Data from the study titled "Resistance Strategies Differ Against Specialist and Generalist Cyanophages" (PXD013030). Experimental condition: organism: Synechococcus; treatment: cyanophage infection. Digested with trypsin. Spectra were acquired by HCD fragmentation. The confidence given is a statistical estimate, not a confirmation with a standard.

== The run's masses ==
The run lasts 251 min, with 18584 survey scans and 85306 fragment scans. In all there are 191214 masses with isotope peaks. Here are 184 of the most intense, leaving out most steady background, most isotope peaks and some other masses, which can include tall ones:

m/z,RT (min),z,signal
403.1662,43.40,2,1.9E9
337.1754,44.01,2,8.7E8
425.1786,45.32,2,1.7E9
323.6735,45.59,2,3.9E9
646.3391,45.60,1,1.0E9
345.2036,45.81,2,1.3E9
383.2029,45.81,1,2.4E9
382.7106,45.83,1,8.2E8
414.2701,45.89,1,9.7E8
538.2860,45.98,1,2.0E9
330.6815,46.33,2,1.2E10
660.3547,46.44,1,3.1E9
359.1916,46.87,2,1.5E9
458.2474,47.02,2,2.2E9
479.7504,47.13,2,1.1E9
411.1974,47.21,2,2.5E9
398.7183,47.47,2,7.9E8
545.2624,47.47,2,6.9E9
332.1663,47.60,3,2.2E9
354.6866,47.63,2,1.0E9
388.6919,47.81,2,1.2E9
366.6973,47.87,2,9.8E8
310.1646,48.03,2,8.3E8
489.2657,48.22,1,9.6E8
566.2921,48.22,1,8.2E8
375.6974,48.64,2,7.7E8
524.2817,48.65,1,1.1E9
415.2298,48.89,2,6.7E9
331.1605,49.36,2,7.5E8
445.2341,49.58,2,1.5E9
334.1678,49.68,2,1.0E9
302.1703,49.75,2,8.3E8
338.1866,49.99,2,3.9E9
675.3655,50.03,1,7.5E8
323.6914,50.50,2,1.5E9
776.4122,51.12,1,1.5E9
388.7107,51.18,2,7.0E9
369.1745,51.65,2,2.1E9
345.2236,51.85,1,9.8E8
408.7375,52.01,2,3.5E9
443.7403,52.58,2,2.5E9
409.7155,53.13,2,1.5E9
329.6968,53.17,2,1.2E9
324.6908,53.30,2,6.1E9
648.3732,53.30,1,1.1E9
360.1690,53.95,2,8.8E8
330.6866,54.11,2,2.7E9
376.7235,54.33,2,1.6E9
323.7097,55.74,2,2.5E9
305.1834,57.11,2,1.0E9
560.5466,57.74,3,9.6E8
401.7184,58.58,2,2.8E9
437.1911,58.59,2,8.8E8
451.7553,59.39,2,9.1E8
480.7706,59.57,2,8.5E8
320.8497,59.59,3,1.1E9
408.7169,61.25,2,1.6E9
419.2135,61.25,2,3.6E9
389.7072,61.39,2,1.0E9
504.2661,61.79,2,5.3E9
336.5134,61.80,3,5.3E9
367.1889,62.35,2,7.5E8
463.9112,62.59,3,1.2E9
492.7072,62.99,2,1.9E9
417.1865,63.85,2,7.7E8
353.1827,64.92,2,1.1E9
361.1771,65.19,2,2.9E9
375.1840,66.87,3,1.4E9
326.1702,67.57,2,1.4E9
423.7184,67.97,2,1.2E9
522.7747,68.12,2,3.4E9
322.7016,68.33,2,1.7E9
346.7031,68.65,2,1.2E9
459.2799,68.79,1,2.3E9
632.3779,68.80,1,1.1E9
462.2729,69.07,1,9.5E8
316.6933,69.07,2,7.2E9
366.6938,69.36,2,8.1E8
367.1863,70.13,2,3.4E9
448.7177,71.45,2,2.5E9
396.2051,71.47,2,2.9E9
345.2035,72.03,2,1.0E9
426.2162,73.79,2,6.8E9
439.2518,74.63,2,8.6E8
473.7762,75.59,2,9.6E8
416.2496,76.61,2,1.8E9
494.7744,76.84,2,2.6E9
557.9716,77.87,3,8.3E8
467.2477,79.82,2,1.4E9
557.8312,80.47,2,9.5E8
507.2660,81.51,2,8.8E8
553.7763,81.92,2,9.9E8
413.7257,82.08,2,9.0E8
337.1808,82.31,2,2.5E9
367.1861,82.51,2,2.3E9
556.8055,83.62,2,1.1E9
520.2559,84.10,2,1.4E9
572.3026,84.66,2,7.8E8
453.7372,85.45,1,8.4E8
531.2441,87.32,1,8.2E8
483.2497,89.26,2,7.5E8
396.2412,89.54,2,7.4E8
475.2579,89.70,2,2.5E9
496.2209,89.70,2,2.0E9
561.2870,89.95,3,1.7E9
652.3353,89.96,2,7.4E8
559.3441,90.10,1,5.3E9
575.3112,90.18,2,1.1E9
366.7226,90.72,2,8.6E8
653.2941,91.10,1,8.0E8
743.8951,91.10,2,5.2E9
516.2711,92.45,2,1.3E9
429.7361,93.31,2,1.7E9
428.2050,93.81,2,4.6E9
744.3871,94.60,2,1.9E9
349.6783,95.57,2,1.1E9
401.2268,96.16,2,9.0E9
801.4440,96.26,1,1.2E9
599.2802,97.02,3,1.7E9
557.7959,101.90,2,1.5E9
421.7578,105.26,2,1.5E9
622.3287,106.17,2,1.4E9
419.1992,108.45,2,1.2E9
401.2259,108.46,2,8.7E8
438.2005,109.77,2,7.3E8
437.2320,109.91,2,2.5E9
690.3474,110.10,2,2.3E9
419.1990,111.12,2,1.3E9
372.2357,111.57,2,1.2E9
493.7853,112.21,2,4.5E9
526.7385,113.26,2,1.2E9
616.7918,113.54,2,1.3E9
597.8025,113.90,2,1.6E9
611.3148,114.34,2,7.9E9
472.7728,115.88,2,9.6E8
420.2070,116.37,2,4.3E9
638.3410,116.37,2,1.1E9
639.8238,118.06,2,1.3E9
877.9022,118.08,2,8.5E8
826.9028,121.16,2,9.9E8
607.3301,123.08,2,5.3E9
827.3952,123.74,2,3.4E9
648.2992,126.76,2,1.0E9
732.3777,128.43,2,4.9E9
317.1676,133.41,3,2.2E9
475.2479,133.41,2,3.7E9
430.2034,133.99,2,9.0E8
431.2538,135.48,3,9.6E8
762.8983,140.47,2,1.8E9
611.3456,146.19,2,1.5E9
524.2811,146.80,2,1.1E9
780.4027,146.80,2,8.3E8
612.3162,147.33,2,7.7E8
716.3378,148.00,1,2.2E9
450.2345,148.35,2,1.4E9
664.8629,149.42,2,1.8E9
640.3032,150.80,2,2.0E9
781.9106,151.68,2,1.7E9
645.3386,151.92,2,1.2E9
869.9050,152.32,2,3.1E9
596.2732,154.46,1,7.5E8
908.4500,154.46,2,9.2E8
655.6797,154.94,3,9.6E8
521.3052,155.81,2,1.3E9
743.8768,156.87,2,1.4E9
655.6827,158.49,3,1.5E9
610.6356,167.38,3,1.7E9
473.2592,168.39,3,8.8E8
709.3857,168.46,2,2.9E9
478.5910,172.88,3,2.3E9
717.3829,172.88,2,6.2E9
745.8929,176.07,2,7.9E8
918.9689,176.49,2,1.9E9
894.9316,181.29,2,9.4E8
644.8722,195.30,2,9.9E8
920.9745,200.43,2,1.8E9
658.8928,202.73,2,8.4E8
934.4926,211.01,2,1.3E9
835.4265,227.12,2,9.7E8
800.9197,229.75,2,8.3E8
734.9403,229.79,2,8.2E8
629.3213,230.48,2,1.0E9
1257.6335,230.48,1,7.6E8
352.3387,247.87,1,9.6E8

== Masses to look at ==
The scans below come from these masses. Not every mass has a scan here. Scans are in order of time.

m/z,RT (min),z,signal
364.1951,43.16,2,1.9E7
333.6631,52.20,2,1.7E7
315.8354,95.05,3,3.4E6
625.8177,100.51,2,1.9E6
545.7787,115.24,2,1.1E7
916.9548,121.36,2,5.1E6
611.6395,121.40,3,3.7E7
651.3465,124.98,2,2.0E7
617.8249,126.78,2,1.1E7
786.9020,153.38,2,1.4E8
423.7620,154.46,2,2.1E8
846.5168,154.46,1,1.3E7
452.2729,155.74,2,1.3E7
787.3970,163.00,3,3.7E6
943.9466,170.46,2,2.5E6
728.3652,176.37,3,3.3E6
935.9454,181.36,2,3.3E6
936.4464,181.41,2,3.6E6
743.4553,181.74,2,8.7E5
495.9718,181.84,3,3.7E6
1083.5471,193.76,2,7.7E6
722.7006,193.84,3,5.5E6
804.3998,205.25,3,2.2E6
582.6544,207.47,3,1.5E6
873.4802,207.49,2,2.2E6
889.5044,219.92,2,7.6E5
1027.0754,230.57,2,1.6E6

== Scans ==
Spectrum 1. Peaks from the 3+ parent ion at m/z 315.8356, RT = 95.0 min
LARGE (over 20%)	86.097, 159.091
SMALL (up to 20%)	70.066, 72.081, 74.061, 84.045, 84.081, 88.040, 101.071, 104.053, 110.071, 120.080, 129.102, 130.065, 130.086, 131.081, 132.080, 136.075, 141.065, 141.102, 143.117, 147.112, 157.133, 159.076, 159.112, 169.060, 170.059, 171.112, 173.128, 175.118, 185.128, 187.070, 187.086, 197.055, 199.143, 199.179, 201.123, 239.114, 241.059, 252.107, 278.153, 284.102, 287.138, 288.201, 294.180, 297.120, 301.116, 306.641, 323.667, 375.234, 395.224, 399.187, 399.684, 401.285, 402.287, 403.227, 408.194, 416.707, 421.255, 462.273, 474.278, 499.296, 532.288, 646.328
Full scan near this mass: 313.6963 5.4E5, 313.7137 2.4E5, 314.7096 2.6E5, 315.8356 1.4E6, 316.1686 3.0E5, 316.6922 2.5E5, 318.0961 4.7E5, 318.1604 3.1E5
Fragment matches: [(74.061, "y1²⁺"), (84.081, "imm. K-NH3"), (86.097, "imm. L/I"), (110.071, "imm. H"), (120.080, "imm. F"), (129.102, "y1-H2O"), (130.086, "y1-NH3"), (147.112, "y1"), (159.091, "imm. W"), (239.114, "internal HT"), (252.107, "internal NH"), (294.180, "y2"), (323.667, "y5²⁺"), (395.224, "y3"), (408.194, "y6-NH3²⁺"), (416.707, "y6²⁺"), (532.288, "y4"), (646.328, "y5")]
Proposed peptide: LWNHTFK (0.99)

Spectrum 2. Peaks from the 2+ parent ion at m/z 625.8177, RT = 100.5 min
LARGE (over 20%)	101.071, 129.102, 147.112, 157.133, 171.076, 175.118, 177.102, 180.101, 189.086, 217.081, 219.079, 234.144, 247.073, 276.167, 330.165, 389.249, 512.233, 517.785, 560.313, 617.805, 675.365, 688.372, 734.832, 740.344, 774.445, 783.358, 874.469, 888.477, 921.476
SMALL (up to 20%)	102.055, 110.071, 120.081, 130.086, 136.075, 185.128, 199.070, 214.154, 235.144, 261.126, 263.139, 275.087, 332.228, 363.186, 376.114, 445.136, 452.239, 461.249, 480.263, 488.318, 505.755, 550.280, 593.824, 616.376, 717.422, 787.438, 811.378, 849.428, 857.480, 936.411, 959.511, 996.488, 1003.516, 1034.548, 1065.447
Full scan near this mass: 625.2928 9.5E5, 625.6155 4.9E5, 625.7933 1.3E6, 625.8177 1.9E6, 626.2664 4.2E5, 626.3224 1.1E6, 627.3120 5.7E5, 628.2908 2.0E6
Fragment matches: [(101.071, "imm. Q"), (102.055, "imm. E"), (175.118, "y1"), (189.086, "a2"), (199.070, "b2-H2O"), (217.081, "b2"), (276.167, "y2"), (330.165, "b3"), (389.249, "y3"), (452.239, "y8-H2O²⁺"), (488.318, "y4"), (517.785, "y9²⁺"), (593.824, "precursor-CH4SO²⁺"), (616.376, "y5"), (717.422, "y6"), (774.445, "y7"), (857.480, "y8-CH4SO"), (921.476, "y8")]
Proposed peptide: SELM(+15.99)GTQVITR (0.90)

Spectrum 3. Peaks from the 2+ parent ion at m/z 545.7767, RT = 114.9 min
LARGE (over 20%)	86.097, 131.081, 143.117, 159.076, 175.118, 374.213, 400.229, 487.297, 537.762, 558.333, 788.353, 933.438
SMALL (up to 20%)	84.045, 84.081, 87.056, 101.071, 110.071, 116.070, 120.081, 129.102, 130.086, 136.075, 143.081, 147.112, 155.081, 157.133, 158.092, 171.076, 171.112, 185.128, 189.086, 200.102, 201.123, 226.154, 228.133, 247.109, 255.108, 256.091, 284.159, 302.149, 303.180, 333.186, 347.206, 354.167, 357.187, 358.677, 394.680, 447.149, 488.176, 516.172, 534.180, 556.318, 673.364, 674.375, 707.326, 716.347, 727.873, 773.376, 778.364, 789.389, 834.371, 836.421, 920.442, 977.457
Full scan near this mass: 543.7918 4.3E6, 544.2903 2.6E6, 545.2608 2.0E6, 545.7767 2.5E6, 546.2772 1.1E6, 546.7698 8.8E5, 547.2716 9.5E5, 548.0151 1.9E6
Fragment matches: [(84.045, "imm. Q-NH3"), (86.097, "imm. L/I"), (101.071, "imm. Q"), (120.081, "imm. F"), (143.117, "a2"), (158.092, "y1-NH3"), (171.112, "b2"), (175.118, "y1"), (228.133, "b3"), (303.180, "y2"), (357.187, "b4-H2O"), (358.677, "y6²⁺"), (400.229, "y3"), (556.318, "y5"), (716.347, "y6"), (920.442, "y8"), (977.457, "y9")]
Proposed peptide: IGGFC(+57.02)GVPQR (0.99)

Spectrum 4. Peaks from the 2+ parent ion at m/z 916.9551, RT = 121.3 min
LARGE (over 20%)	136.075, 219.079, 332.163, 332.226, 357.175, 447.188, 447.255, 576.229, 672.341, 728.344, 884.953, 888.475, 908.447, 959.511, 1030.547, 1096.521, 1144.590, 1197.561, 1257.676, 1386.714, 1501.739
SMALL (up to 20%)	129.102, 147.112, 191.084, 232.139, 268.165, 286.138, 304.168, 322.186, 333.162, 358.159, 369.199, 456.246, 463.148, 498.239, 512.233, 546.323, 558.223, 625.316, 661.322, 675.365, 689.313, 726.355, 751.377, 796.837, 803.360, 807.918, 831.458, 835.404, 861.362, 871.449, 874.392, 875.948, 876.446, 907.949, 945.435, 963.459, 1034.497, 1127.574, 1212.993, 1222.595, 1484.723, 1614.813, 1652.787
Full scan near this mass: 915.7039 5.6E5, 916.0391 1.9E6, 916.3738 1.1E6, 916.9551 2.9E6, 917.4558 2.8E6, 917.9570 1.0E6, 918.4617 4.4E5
Fragment matches: [(129.102, "y1-H2O"), (147.112, "y1"), (191.084, "a2"), (219.079, "b2"), (268.165, "b3-CH4SO"), (286.138, "internal GVE"), (304.168, "a3"), (332.163, "b3"), (332.226, "y3"), (357.175, "internal EIN"), (358.159, "internal IDE"), (447.188, "b4"), (447.255, "y4"), (512.233, "b5-CH4SO"), (546.323, "y5"), (558.223, "b5-H2O"), (576.229, "b5"), (625.316, "b6-CH4SO"), (661.322, "a6"), (675.365, "y6"), (689.313, "b6"), (751.377, "y15²⁺"), (803.360, "b7"), (807.918, "y16²⁺"), (831.458, "y8"), (871.449, "y9-NH3"), (874.392, "b8"), (884.953, "precursor-CH4SO²⁺"), (888.475, "y9"), (907.949, "precursor-H2O²⁺"), (908.447, "precursor-NH3²⁺"), (945.435, "b9"), (959.511, "y10"), (1030.547, "y11"), (1127.574, "y12-NH3"), (1144.590, "y12"), (1257.676, "y13"), (1386.714, "y14"), (1484.723, "y15-NH3"), (1501.739, "y15"), (1614.813, "y16")]
Proposed peptide: M(+15.99)AIDEINAAGGVEVDGKK (0.99)

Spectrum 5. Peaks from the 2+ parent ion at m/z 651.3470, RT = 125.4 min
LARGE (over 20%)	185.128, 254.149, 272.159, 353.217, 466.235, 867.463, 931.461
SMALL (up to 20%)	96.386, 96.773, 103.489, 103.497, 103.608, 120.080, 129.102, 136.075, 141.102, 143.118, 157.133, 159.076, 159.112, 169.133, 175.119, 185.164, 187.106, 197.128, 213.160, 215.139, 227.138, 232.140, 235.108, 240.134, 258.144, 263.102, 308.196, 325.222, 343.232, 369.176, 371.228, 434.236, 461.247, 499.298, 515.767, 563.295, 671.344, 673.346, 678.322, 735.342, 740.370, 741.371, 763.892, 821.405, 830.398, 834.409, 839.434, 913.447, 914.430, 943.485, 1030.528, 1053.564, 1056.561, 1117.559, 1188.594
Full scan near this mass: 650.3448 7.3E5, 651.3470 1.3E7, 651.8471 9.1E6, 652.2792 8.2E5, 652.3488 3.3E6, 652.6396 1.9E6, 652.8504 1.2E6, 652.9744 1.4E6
Fragment matches: [(157.133, "a2"), (159.076, "internal AS"), (159.112, "internal SV-CO"), (169.133, "internal VP-CO"), (175.119, "y1"), (185.128, "b2"), (187.106, "internal SV"), (197.128, "internal VP"), (232.140, "y2"), (240.134, "internal ASV-H2O"), (254.149, "b3-H2O"), (258.144, "internal ASV"), (272.159, "b3"), (343.232, "a4"), (353.217, "b4-H2O"), (369.176, "internal PVGD"), (371.228, "b4"), (434.236, "y9-CH4SO²⁺"), (466.235, "y9²⁺"), (499.298, "y5-CH4SO"), (515.767, "y10²⁺"), (563.295, "y5"), (671.344, "y7-CH4SO"), (678.322, "y6"), (735.342, "y7"), (834.409, "y8"), (867.463, "y9-CH4SO"), (913.447, "y9-H2O"), (914.430, "y9-NH3"), (931.461, "y9"), (1030.528, "y10"), (1053.564, "y11-CH4SO"), (1117.559, "y11"), (1188.594, "y12")]
Proposed peptide: IASVPVGDAM(+15.99)LGR (0.99)

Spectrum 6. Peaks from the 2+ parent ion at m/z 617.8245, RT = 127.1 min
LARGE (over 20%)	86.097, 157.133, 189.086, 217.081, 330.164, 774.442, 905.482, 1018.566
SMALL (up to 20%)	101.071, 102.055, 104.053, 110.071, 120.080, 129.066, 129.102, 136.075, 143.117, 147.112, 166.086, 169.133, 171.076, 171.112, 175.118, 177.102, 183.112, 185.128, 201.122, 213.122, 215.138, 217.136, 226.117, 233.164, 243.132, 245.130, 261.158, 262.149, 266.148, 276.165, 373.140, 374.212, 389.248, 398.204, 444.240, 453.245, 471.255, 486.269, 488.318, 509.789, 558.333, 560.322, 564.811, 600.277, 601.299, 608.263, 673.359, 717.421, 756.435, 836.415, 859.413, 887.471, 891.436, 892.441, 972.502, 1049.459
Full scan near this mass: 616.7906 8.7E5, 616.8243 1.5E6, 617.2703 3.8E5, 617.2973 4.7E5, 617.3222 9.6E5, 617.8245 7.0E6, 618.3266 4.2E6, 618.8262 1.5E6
Compared with scan 2, this peptide measures about 15.99 Da lighter. Shared peaks include scan 2's b2, b3, y1, y2, y3, y4, y6 and y7. Moved by the same mass, divided by the ion's charge: that scan's y8 to 905.482, y9²⁺ to 509.789.
Fragment matches: [(86.097, "imm. L/I"), (101.071, "imm. Q"), (102.055, "imm. E"), (104.053, "imm. M"), (175.118, "y1"), (189.086, "a2"), (215.138, "internal IT"), (217.081, "b2"), (217.136, "internal LM-CO"), (243.132, "internal EL"), (245.130, "internal LM"), (276.165, "y2"), (330.164, "b3"), (389.248, "y3"), (444.240, "y8-H2O²⁺"), (453.245, "y8²⁺"), (488.318, "y4"), (509.789, "y9²⁺"), (717.421, "y6"), (756.435, "y7-H2O"), (774.442, "y7"), (887.471, "y8-H2O"), (905.482, "y8"), (1018.566, "y9")]
Proposed peptide: SELMGTQVITR (0.99)

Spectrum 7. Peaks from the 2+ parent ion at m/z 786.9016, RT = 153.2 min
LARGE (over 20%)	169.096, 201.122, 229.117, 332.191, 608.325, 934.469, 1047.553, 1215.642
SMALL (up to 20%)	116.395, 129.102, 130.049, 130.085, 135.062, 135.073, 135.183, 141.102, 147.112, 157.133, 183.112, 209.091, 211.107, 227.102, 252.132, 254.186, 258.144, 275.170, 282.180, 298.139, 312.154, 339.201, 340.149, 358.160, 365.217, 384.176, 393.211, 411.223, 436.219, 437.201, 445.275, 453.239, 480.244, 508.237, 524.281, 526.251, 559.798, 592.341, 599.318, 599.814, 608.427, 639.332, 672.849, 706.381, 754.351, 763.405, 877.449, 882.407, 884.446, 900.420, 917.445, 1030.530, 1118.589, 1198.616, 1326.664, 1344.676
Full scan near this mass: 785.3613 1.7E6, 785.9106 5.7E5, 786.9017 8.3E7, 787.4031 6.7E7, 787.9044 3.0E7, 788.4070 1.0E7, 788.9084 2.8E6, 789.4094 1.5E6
Fragment matches: [(129.102, "y1-H2O"), (130.085, "y1-NH3"), (141.102, "internal PA-CO"), (147.112, "y1"), (169.096, "internal PA"), (201.122, "a2"), (209.091, "internal EP-H2O"), (211.107, "b2-H2O"), (227.102, "internal EP"), (229.117, "b2"), (258.144, "y2-NH3"), (275.170, "y2"), (282.180, "internal PAL"), (298.139, "internal EPA"), (332.191, "y3"), (339.201, "internal PALG"), (340.149, "b3-H2O"), (358.160, "b3"), (411.223, "internal EPAL"), (437.201, "b4-H2O"), (445.275, "y4"), (508.237, "b5-H2O"), (524.281, "y10²⁺"), (526.251, "b5"), (559.798, "y11²⁺"), (592.341, "y5"), (599.814, "y12-NH3²⁺"), (608.325, "y12²⁺"), (639.332, "b6"), (672.849, "y13²⁺"), (706.381, "y6"), (763.405, "y7"), (877.449, "y8"), (917.445, "y9-NH3"), (934.469, "y9"), (1030.530, "y10-NH3"), (1047.553, "y10"), (1118.589, "y11"), (1198.616, "y12-NH3"), (1215.642, "y12"), (1326.664, "y13-H2O"), (1344.676, "y13")]
Proposed peptide: EVEPALGNGNFLGQK (0.99)

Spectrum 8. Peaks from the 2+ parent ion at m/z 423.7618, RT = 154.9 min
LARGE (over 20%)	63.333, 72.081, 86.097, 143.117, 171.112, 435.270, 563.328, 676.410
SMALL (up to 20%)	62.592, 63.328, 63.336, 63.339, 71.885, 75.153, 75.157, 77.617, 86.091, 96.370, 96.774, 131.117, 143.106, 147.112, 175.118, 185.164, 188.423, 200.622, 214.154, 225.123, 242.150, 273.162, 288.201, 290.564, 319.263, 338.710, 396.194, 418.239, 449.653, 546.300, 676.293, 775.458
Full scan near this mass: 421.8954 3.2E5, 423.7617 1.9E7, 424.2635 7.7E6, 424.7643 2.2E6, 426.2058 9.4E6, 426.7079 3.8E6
Fragment matches: [(72.081, "imm. V"), (86.097, "imm. L/I"), (143.117, "a2"), (171.112, "b2"), (175.118, "y1"), (214.154, "internal IQ-CO"), (242.150, "internal IQ"), (288.201, "y2"), (338.710, "y5²⁺"), (418.239, "y3-NH3"), (435.270, "y3"), (546.300, "y4-NH3"), (563.328, "y4"), (676.410, "y5")]
Proposed peptide: AVIQFLR (0.85)

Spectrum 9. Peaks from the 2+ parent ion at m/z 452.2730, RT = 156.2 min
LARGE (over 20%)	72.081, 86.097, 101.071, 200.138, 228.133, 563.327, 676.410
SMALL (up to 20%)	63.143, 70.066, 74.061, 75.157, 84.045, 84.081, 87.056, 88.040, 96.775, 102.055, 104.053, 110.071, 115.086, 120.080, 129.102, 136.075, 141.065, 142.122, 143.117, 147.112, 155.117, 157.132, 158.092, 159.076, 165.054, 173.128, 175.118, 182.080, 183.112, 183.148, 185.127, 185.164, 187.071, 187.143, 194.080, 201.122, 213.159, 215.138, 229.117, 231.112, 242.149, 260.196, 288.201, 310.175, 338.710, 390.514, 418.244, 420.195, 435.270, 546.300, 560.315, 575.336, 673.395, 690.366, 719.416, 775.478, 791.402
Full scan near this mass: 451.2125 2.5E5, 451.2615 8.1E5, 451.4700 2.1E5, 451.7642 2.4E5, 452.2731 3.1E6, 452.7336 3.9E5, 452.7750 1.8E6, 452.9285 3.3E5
Against scan 8, the neutral mass is about 57.02 Da heavier. Shared peaks include that scan's y1, y2, y3, y4, y5 and y5²⁺. Shifted by that mass: scan 8's b2 to 228.133.
Fragment matches: [(72.081, "imm. V"), (84.045, "imm. Q-NH3"), (86.097, "imm. L/I"), (101.071, "a1"), (120.080, "imm. F"), (158.092, "y1-NH3"), (175.118, "y1"), (185.164, "internal VI-CO"), (200.138, "a2"), (213.159, "internal VI"), (228.133, "b2"), (242.149, "internal IQ"), (288.201, "y2"), (338.710, "y5²⁺"), (418.244, "y3-NH3"), (435.270, "y3"), (546.300, "y4-NH3"), (563.327, "y4"), (676.410, "y5"), (775.478, "y6")]
Proposed peptide: (+57.02)-AVIQFLR (0.85)

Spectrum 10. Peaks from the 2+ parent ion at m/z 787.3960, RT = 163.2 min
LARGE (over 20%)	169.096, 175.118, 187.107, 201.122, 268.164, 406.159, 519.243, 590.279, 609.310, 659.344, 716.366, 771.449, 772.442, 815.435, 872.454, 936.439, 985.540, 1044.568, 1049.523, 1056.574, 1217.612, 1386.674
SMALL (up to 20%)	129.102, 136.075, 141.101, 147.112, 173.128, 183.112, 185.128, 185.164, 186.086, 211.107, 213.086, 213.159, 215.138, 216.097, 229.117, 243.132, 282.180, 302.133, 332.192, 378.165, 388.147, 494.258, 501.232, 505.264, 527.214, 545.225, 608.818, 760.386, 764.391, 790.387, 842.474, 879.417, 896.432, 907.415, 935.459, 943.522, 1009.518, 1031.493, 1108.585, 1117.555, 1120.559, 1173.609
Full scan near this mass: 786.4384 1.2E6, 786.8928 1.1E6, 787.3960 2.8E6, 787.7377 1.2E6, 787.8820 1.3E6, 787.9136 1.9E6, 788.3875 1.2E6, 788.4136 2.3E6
Relative to scan 7, the neutral mass is about 0.99 Da heavier. Shared peaks include that scan's b2, y1 and y3. Shifted by that mass, divided by the ion's charge: scan 7's y7 to 764.391, y9 to 935.459, y12²⁺ to 608.818.
Fragment matches: [(129.102, "y1-H2O"), (147.112, "y1"), (201.122, "a2"), (211.107, "b2-H2O"), (229.117, "b2"), (332.192, "y3"), (608.818, "y12²⁺"), (764.391, "y7"), (935.459, "y9")]
Proposed peptide: EVEPALGNGN(+0.98)FLGQK (0.55); EVEPALGN(+0.98)GNFLGQK (0.05)
Same sequence; the site is what is uncertain.

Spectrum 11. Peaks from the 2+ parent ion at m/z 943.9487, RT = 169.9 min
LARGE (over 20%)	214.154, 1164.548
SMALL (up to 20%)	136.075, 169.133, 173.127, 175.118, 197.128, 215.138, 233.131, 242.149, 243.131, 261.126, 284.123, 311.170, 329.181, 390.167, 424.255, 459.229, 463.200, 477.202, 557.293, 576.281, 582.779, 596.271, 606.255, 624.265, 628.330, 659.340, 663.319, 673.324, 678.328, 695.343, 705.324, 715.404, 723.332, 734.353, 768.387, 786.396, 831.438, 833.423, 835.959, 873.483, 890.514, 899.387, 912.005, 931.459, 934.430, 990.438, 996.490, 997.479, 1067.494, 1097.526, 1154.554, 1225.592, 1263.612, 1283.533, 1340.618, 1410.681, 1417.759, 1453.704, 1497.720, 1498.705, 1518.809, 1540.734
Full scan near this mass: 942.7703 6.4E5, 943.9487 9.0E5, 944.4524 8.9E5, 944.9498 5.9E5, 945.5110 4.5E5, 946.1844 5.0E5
Fragment matches: [(136.075, "imm. Y"), (175.118, "y1"), (197.128, "b2-CH4SO"), (233.131, "a2"), (261.126, "b2"), (390.167, "b3"), (477.202, "b4"), (582.779, "y10²⁺"), (596.271, "a5"), (606.255, "b5-H2O"), (624.265, "b5"), (659.340, "b6-CH4SO"), (678.328, "y6"), (695.343, "a6"), (705.324, "b6-H2O"), (723.332, "b6"), (1067.494, "y9"), (1164.548, "y10"), (1263.612, "y11"), (1410.681, "y12"), (1497.720, "y13")]
Proposed peptide: M(+15.99)LESFVPPYESTVTDR (0.90)

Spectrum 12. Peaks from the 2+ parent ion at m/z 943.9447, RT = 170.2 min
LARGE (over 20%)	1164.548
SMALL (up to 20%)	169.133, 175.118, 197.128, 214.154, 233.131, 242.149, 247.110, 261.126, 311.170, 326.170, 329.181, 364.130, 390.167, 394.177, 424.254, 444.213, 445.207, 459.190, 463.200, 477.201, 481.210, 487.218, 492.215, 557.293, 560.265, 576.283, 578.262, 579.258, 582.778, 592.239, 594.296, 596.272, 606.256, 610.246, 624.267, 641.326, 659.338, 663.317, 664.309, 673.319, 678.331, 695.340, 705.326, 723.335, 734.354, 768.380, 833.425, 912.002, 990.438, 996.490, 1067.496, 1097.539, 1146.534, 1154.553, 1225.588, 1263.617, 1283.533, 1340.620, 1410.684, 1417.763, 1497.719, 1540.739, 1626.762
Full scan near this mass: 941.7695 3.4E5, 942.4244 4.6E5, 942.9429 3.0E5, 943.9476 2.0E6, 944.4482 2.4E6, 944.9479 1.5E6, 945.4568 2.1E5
The same precursor as scan 11 and at about the same time. The peaks in common include scan 11's b6, y1, y9, y10, y10²⁺, y11, y12 and y13.
Fragment matches: [(175.118, "y1"), (197.128, "b2-CH4SO"), (233.131, "a2"), (261.126, "b2"), (326.170, "b3-CH4SO"), (390.167, "b3"), (459.190, "b4-H2O"), (477.201, "b4"), (487.218, "internal PPYE"), (560.265, "b5-CH4SO"), (582.778, "y10²⁺"), (596.272, "a5"), (606.256, "b5-H2O"), (624.267, "b5"), (659.338, "b6-CH4SO"), (695.340, "a6"), (705.326, "b6-H2O"), (723.335, "b6"), (1067.496, "y9"), (1146.534, "y10-H2O"), (1164.548, "y10"), (1263.617, "y11"), (1410.684, "y12"), (1497.719, "y13"), (1626.762, "y14")]
Proposed peptide: M(+15.99)LESFVPPYESTVTDR (0.99)

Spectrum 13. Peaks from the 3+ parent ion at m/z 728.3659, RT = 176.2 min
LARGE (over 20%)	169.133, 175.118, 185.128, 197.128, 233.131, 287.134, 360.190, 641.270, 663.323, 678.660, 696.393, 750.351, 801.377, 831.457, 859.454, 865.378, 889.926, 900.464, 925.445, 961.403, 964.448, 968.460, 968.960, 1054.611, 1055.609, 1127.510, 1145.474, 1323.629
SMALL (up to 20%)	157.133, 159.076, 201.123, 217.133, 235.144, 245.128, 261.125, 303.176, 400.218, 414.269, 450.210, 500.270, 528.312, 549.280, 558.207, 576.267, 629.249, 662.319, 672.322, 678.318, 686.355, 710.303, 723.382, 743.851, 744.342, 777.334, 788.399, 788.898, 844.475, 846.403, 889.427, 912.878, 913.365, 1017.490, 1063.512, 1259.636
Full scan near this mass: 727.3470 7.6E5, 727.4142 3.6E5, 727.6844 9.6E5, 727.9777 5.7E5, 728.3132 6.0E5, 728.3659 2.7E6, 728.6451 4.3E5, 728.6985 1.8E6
Fragment matches: [(157.133, "a2"), (175.118, "y1"), (185.128, "b2"), (303.176, "y3"), (360.190, "internal PVY"), (450.210, "y4"), (500.270, "b5"), (549.280, "y5"), (662.319, "y12²⁺"), (663.323, "y6"), (686.355, "y7-CH4SO"), (696.393, "b7"), (743.851, "y13²⁺"), (750.351, "y7"), (801.377, "y8-CH4SO"), (831.457, "a8"), (859.454, "b8"), (865.378, "y8"), (964.448, "y9"), (1063.512, "y10-CH4SO"), (1127.510, "y10"), (1259.636, "y12-CH4SO"), (1323.629, "y12")]
Proposed peptide: IAVTDPVYPVYVDSNVM(+15.99)AGR with an M+1 precursor (0.99)

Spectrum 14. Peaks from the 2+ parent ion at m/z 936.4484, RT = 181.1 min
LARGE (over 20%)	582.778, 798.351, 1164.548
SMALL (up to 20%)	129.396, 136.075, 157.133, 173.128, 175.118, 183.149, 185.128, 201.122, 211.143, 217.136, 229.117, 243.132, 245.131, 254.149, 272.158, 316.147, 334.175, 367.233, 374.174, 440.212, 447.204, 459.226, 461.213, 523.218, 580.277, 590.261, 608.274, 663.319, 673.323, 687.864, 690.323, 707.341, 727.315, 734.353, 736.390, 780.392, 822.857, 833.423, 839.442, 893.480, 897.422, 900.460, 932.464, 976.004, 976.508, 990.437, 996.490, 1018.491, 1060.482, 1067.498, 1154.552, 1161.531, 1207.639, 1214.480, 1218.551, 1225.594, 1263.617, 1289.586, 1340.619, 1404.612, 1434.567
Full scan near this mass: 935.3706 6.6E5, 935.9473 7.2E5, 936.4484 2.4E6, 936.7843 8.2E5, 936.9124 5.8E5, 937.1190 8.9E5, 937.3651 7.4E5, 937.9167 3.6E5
Fragment matches: [(136.075, "imm. Y"), (175.118, "y1"), (217.136, "a2"), (245.131, "b2"), (316.147, "internal VTD"), (334.175, "internal SFV"), (374.174, "b3"), (580.277, "a5"), (582.778, "y10²⁺"), (590.261, "b5-H2O"), (608.274, "b5"), (707.341, "b6"), (1067.498, "y9"), (1164.548, "y10"), (1263.617, "y11")]
Proposed peptide: MLESFVPPYESTVTDR with an M+1 precursor (0.90)

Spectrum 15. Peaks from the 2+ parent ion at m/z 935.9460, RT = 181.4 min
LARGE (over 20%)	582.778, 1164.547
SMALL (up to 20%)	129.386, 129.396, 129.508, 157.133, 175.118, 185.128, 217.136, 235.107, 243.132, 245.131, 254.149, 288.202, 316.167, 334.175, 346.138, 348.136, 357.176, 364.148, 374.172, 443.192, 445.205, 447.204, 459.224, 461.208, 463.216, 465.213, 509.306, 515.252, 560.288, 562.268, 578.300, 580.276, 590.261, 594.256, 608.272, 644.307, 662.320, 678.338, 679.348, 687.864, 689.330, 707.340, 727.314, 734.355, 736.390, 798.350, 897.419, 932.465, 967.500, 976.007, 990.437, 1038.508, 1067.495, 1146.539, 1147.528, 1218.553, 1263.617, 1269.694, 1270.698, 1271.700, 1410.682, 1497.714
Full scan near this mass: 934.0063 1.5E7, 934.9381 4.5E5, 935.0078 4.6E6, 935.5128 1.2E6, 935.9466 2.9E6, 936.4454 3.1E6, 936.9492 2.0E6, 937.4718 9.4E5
Against scan 12, the neutral mass is about 16.00 Da lighter. Shared peaks include that scan's y1, y9, y10, y10²⁺, y11, y12 and y13. Shifted by that mass: scan 12's b2 to 245.131, b3 to 374.172, b4 to 461.208, b5 to 608.272, b6 to 707.340.
Fragment matches: [(175.118, "y1"), (217.136, "a2"), (235.107, "internal SF"), (243.132, "internal LE"), (245.131, "b2"), (334.175, "internal SFV"), (346.138, "internal ESF-H2O"), (364.148, "internal ESF"), (374.172, "b3"), (443.192, "b4-H2O"), (461.208, "b4"), (463.216, "internal ESFV"), (580.276, "a5"), (582.778, "y10²⁺"), (590.261, "b5-H2O"), (608.272, "b5"), (678.338, "y6"), (679.348, "a6"), (689.330, "b6-H2O"), (707.340, "b6"), (1067.495, "y9"), (1146.539, "y10-H2O"), (1147.528, "y10-NH3"), (1164.547, "y10"), (1263.617, "y11"), (1410.682, "y12"), (1497.714, "y13")]
Proposed peptide: MLESFVPPYESTVTDR (0.99)

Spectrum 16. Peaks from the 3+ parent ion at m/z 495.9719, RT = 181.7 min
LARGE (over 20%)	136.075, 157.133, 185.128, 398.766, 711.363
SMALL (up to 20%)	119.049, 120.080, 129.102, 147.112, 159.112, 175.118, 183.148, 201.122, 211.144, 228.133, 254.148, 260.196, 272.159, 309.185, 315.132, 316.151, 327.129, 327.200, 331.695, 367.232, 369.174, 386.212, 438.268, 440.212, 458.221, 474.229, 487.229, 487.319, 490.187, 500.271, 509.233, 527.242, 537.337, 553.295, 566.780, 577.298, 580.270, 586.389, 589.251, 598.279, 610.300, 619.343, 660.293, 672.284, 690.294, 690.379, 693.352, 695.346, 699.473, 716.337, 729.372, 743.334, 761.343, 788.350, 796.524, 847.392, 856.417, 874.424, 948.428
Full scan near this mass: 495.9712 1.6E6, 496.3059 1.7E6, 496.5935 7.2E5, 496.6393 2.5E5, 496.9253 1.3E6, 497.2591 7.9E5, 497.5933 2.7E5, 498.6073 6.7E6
Fragment matches: [(120.080, "imm. F"), (129.102, "y1-H2O"), (147.112, "y1"), (260.196, "y2"), (398.766, "y7²⁺"), (487.319, "y4"), (586.389, "y5"), (619.343, "b5"), (690.379, "b6"), (699.473, "y6"), (796.524, "y7")]
Proposed peptide: IKETFAPLVQVLK (0.99)

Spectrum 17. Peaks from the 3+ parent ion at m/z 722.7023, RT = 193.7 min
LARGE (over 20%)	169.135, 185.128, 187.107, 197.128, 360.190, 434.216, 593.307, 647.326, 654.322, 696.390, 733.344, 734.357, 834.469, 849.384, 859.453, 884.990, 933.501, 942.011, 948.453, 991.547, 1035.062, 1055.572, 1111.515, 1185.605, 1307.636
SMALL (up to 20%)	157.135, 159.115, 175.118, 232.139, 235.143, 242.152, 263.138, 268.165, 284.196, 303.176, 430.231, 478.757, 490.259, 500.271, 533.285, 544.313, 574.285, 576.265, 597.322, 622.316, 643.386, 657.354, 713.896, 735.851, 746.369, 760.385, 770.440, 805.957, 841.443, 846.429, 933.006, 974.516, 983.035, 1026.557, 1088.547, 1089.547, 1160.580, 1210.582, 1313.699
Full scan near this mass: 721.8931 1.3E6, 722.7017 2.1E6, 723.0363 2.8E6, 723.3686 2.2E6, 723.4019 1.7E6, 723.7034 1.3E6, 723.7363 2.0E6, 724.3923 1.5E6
Fragment matches: [(157.135, "a2"), (175.118, "y1"), (185.128, "b2"), (197.128, "internal PV"), (232.139, "y2"), (235.143, "internal VY-CO"), (263.138, "internal VY"), (284.196, "b3"), (303.176, "y3"), (360.190, "internal PVY"), (434.216, "y4"), (500.271, "b5"), (533.285, "y5"), (574.285, "internal PVYVD"), (597.322, "b6"), (647.326, "y6"), (654.322, "y12²⁺"), (696.390, "b7"), (734.357, "y7"), (735.851, "y13²⁺"), (841.443, "b8-H2O"), (849.384, "y8"), (859.453, "b8"), (948.453, "y9"), (1055.572, "b10"), (1111.515, "y10"), (1210.582, "y11"), (1307.636, "y12")]
Proposed peptide: IAVTDPVYPVYVDSNVMAGR (0.99)

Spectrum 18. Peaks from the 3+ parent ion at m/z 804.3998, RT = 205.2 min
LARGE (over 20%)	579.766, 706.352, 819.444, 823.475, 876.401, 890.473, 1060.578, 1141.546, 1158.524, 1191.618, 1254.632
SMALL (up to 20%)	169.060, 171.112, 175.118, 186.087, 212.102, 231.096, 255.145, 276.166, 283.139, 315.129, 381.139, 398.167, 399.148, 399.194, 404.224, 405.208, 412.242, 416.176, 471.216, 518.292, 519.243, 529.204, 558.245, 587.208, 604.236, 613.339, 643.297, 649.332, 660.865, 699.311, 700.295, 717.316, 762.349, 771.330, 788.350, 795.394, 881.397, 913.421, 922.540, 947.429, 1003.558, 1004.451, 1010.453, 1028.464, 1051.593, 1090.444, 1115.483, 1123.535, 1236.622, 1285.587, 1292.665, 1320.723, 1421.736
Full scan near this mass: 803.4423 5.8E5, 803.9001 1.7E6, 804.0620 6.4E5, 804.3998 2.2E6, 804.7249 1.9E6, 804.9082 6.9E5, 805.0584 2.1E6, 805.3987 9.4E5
Fragment matches: [(175.118, "y1"), (412.242, "y7²⁺"), (613.339, "y5"), (660.865, "y12²⁺"), (823.475, "y7"), (922.540, "y8"), (1051.593, "y9"), (1090.444, "b9"), (1320.723, "y12")]
Proposed peptide: C(+57.02)ADDDLWLTPTAEVPLTSLHR with an M+1 precursor (0.85)

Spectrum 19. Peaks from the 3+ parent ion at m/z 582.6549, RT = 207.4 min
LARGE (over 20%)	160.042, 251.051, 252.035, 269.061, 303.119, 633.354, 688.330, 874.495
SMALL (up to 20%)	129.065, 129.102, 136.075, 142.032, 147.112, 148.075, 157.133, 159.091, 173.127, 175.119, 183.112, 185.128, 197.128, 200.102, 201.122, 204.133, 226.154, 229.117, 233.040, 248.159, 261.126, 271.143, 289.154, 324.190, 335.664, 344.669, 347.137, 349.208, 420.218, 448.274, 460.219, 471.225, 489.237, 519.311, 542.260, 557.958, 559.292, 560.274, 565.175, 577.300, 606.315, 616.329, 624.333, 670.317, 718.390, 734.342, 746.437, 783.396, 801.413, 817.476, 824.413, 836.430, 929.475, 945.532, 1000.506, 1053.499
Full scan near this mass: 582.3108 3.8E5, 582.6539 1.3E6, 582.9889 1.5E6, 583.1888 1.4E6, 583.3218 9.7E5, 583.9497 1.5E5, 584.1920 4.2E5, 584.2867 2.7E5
Fragment matches: [(129.102, "y1-H2O"), (147.112, "y1"), (200.102, "internal AGA"), (201.122, "a2"), (229.117, "b2"), (248.159, "y2"), (324.190, "b3-H2O"), (347.137, "internal M(+15.99)AQ"), (349.208, "y3"), (448.274, "y4"), (460.219, "internal LM(+15.99)AQ"), (471.225, "b4-H2O"), (489.237, "b4"), (519.311, "y5"), (542.260, "b5-H2O"), (560.274, "b5"), (616.329, "y6-NH3"), (624.333, "b6-CH4SO"), (633.354, "y6"), (670.317, "b6-H2O"), (688.330, "b6"), (746.437, "y7"), (783.396, "b7-H2O"), (801.413, "b7"), (817.476, "y8"), (874.495, "y9"), (929.475, "b9"), (945.532, "y10"), (1000.506, "b10")]
Proposed peptide: EVLM(+15.99)AQIAGAINAVTTK (0.99)

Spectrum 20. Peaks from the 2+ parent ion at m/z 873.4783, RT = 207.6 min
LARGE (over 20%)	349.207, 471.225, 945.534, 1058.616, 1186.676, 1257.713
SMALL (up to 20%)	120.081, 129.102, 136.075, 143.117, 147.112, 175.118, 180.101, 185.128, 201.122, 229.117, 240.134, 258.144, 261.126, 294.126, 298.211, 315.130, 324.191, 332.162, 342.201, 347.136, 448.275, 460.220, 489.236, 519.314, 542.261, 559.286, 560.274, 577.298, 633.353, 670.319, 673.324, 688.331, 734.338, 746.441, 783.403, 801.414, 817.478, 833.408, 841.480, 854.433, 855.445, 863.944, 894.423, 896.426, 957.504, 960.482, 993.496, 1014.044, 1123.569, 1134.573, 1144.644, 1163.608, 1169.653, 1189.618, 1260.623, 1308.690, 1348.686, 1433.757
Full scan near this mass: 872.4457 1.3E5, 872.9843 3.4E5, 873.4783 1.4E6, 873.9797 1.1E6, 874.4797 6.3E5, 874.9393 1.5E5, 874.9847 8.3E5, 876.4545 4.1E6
The same neutral mass as scan 19, in a different charge state and at about the same time. Shared peaks include that scan's y1, y3, y4, y5, y6, y7, y8 and y10.
Fragment matches: [(129.102, "y1-H2O"), (147.112, "y1"), (185.128, "internal IA"), (201.122, "a2"), (229.117, "b2"), (261.126, "internal LM(+15.99)"), (324.191, "b3-H2O"), (332.162, "internal LM(+15.99)A"), (342.201, "b3"), (347.136, "internal M(+15.99)AQ"), (349.207, "y3"), (448.275, "y4"), (460.220, "internal LM(+15.99)AQ"), (471.225, "b4-H2O"), (489.236, "b4"), (519.314, "y5"), (542.261, "b5-H2O"), (560.274, "b5"), (633.353, "y6"), (670.319, "b6-H2O"), (688.331, "b6"), (746.441, "y7"), (783.403, "b7-H2O"), (801.414, "b7"), (817.478, "y8"), (841.480, "precursor-CH4SO²⁺"), (854.433, "b8-H2O"), (945.534, "y10"), (1058.616, "y11"), (1169.653, "y12-NH3"), (1186.676, "y12"), (1257.713, "y13")]
Proposed peptide: EVLM(+15.99)AQIAGAINAVTTK (0.99)

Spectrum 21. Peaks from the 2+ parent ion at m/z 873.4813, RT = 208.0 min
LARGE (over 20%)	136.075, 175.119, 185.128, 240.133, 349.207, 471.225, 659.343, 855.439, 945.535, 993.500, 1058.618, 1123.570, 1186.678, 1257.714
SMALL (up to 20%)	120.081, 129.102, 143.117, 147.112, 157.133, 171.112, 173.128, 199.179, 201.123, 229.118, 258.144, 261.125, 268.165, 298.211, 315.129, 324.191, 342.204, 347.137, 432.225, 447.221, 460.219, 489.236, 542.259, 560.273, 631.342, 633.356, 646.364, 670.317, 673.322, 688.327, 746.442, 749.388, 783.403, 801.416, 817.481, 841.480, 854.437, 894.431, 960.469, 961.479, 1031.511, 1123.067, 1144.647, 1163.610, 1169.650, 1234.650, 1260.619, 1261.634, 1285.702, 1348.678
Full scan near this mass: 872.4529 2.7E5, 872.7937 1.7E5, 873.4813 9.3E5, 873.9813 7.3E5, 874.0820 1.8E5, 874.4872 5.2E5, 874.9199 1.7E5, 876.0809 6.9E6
Same neutral mass as scan 19, in a different charge state. Recurring here: that scan's b6, b7, y1, y3, y6, y7, y8 and y10.
Fragment matches: [(129.102, "y1-H2O"), (143.117, "internal AV-CO"), (147.112, "y1"), (157.133, "internal IA-CO"), (171.112, "internal AV"), (185.128, "internal IA"), (201.123, "a2"), (229.118, "b2"), (261.125, "internal LM(+15.99)"), (324.191, "b3-H2O"), (342.204, "b3"), (347.137, "internal M(+15.99)AQ"), (349.207, "y3"), (460.219, "internal LM(+15.99)AQ"), (471.225, "b4-H2O"), (489.236, "b4"), (542.259, "b5-H2O"), (560.273, "b5"), (633.356, "y6"), (670.317, "b6-H2O"), (688.327, "b6"), (746.442, "y7"), (783.403, "b7-H2O"), (801.416, "b7"), (817.481, "y8"), (841.480, "precursor-CH4SO²⁺"), (854.437, "b8-H2O"), (945.535, "y10"), (1058.618, "y11"), (1169.650, "y12-NH3"), (1186.678, "y12"), (1257.714, "y13")]
Proposed peptide: EVLM(+15.99)AQIAGAINAVTTK (0.90)

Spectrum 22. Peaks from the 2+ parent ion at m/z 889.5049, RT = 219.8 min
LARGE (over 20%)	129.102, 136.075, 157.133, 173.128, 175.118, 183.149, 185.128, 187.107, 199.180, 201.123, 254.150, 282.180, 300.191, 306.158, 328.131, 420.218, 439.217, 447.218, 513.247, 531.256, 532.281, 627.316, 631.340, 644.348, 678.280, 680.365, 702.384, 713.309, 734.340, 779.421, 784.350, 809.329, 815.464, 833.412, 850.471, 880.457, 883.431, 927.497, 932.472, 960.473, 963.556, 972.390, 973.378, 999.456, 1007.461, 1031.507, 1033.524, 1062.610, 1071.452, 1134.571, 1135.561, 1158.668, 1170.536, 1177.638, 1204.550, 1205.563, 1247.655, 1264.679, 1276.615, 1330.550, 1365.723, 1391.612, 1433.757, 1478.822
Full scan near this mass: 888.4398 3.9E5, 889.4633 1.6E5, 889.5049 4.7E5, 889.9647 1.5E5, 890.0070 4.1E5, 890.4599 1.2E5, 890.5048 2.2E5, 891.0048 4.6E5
Fragment matches: [(129.102, "y1-H2O"), (136.075, "imm. Y"), (173.128, "a2"), (201.123, "b2"), (282.180, "b3-H2O"), (300.191, "b3"), (439.217, "y3"), (680.365, "y5"), (779.421, "y6"), (815.464, "b8"), (850.471, "y7"), (963.556, "y8"), (1062.610, "y9"), (1177.638, "y10"), (1247.655, "y11-NH3"), (1264.679, "y11"), (1365.723, "y12"), (1478.822, "y13")]
Proposed peptide: LSVLTSDVLAVQIYEK (0.90)

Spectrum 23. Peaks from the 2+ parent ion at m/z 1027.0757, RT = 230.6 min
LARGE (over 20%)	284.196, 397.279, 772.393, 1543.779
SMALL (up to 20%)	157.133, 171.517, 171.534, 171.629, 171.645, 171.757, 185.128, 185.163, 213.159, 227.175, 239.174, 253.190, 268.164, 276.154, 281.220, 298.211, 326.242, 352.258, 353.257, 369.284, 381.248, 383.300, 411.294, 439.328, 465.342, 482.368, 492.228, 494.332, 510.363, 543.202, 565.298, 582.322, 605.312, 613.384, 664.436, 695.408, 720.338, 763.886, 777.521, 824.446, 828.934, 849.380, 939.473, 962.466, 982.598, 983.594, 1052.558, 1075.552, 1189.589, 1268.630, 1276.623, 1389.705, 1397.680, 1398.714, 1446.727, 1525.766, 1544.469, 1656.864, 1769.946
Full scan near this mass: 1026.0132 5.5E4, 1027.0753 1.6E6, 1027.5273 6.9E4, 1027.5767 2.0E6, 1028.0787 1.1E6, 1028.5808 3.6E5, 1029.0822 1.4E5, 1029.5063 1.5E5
Fragment matches: no assignments
Proposed peptide: not identified

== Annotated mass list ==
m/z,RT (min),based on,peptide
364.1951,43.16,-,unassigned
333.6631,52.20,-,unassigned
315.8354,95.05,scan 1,LWNHTFK
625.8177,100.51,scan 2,SELM(+15.99)GTQVITR
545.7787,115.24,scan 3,IGGFC(+57.02)GVPQR
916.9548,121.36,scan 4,M(+15.99)AIDEINAAGGVEVDGKK
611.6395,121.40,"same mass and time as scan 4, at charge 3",M(+15.99)AIDEINAAGGVEVDGKK
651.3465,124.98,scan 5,IASVPVGDAM(+15.99)LGR
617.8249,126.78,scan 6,SELMGTQVITR
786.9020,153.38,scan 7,EVEPALGNGNFLGQK
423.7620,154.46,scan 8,AVIQFLR
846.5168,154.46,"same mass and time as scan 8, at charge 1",AVIQFLR
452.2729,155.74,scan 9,(+57.02)-AVIQFLR
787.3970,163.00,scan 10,EVEPALGNGN(+0.98)FLGQK (uncertain)
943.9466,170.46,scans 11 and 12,M(+15.99)LESFVPPYESTVTDR
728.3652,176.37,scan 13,IAVTDPVYPVYVDSNVM(+15.99)AGR with an M+1 precursor
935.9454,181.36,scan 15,MLESFVPPYESTVTDR
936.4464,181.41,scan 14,MLESFVPPYESTVTDR with an M+1 precursor
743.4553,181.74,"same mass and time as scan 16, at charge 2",IKETFAPLVQVLK
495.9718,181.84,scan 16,IKETFAPLVQVLK
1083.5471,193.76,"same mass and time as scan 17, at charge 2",IAVTDPVYPVYVDSNVMAGR
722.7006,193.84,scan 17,IAVTDPVYPVYVDSNVMAGR
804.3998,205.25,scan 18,C(+57.02)ADDDLWLTPTAEVPLTSLHR with an M+1 precursor
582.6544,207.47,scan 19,EVLM(+15.99)AQIAGAINAVTTK
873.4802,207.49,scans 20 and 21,EVLM(+15.99)AQIAGAINAVTTK
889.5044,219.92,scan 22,LSVLTSDVLAVQIYEK
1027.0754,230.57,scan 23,unassigned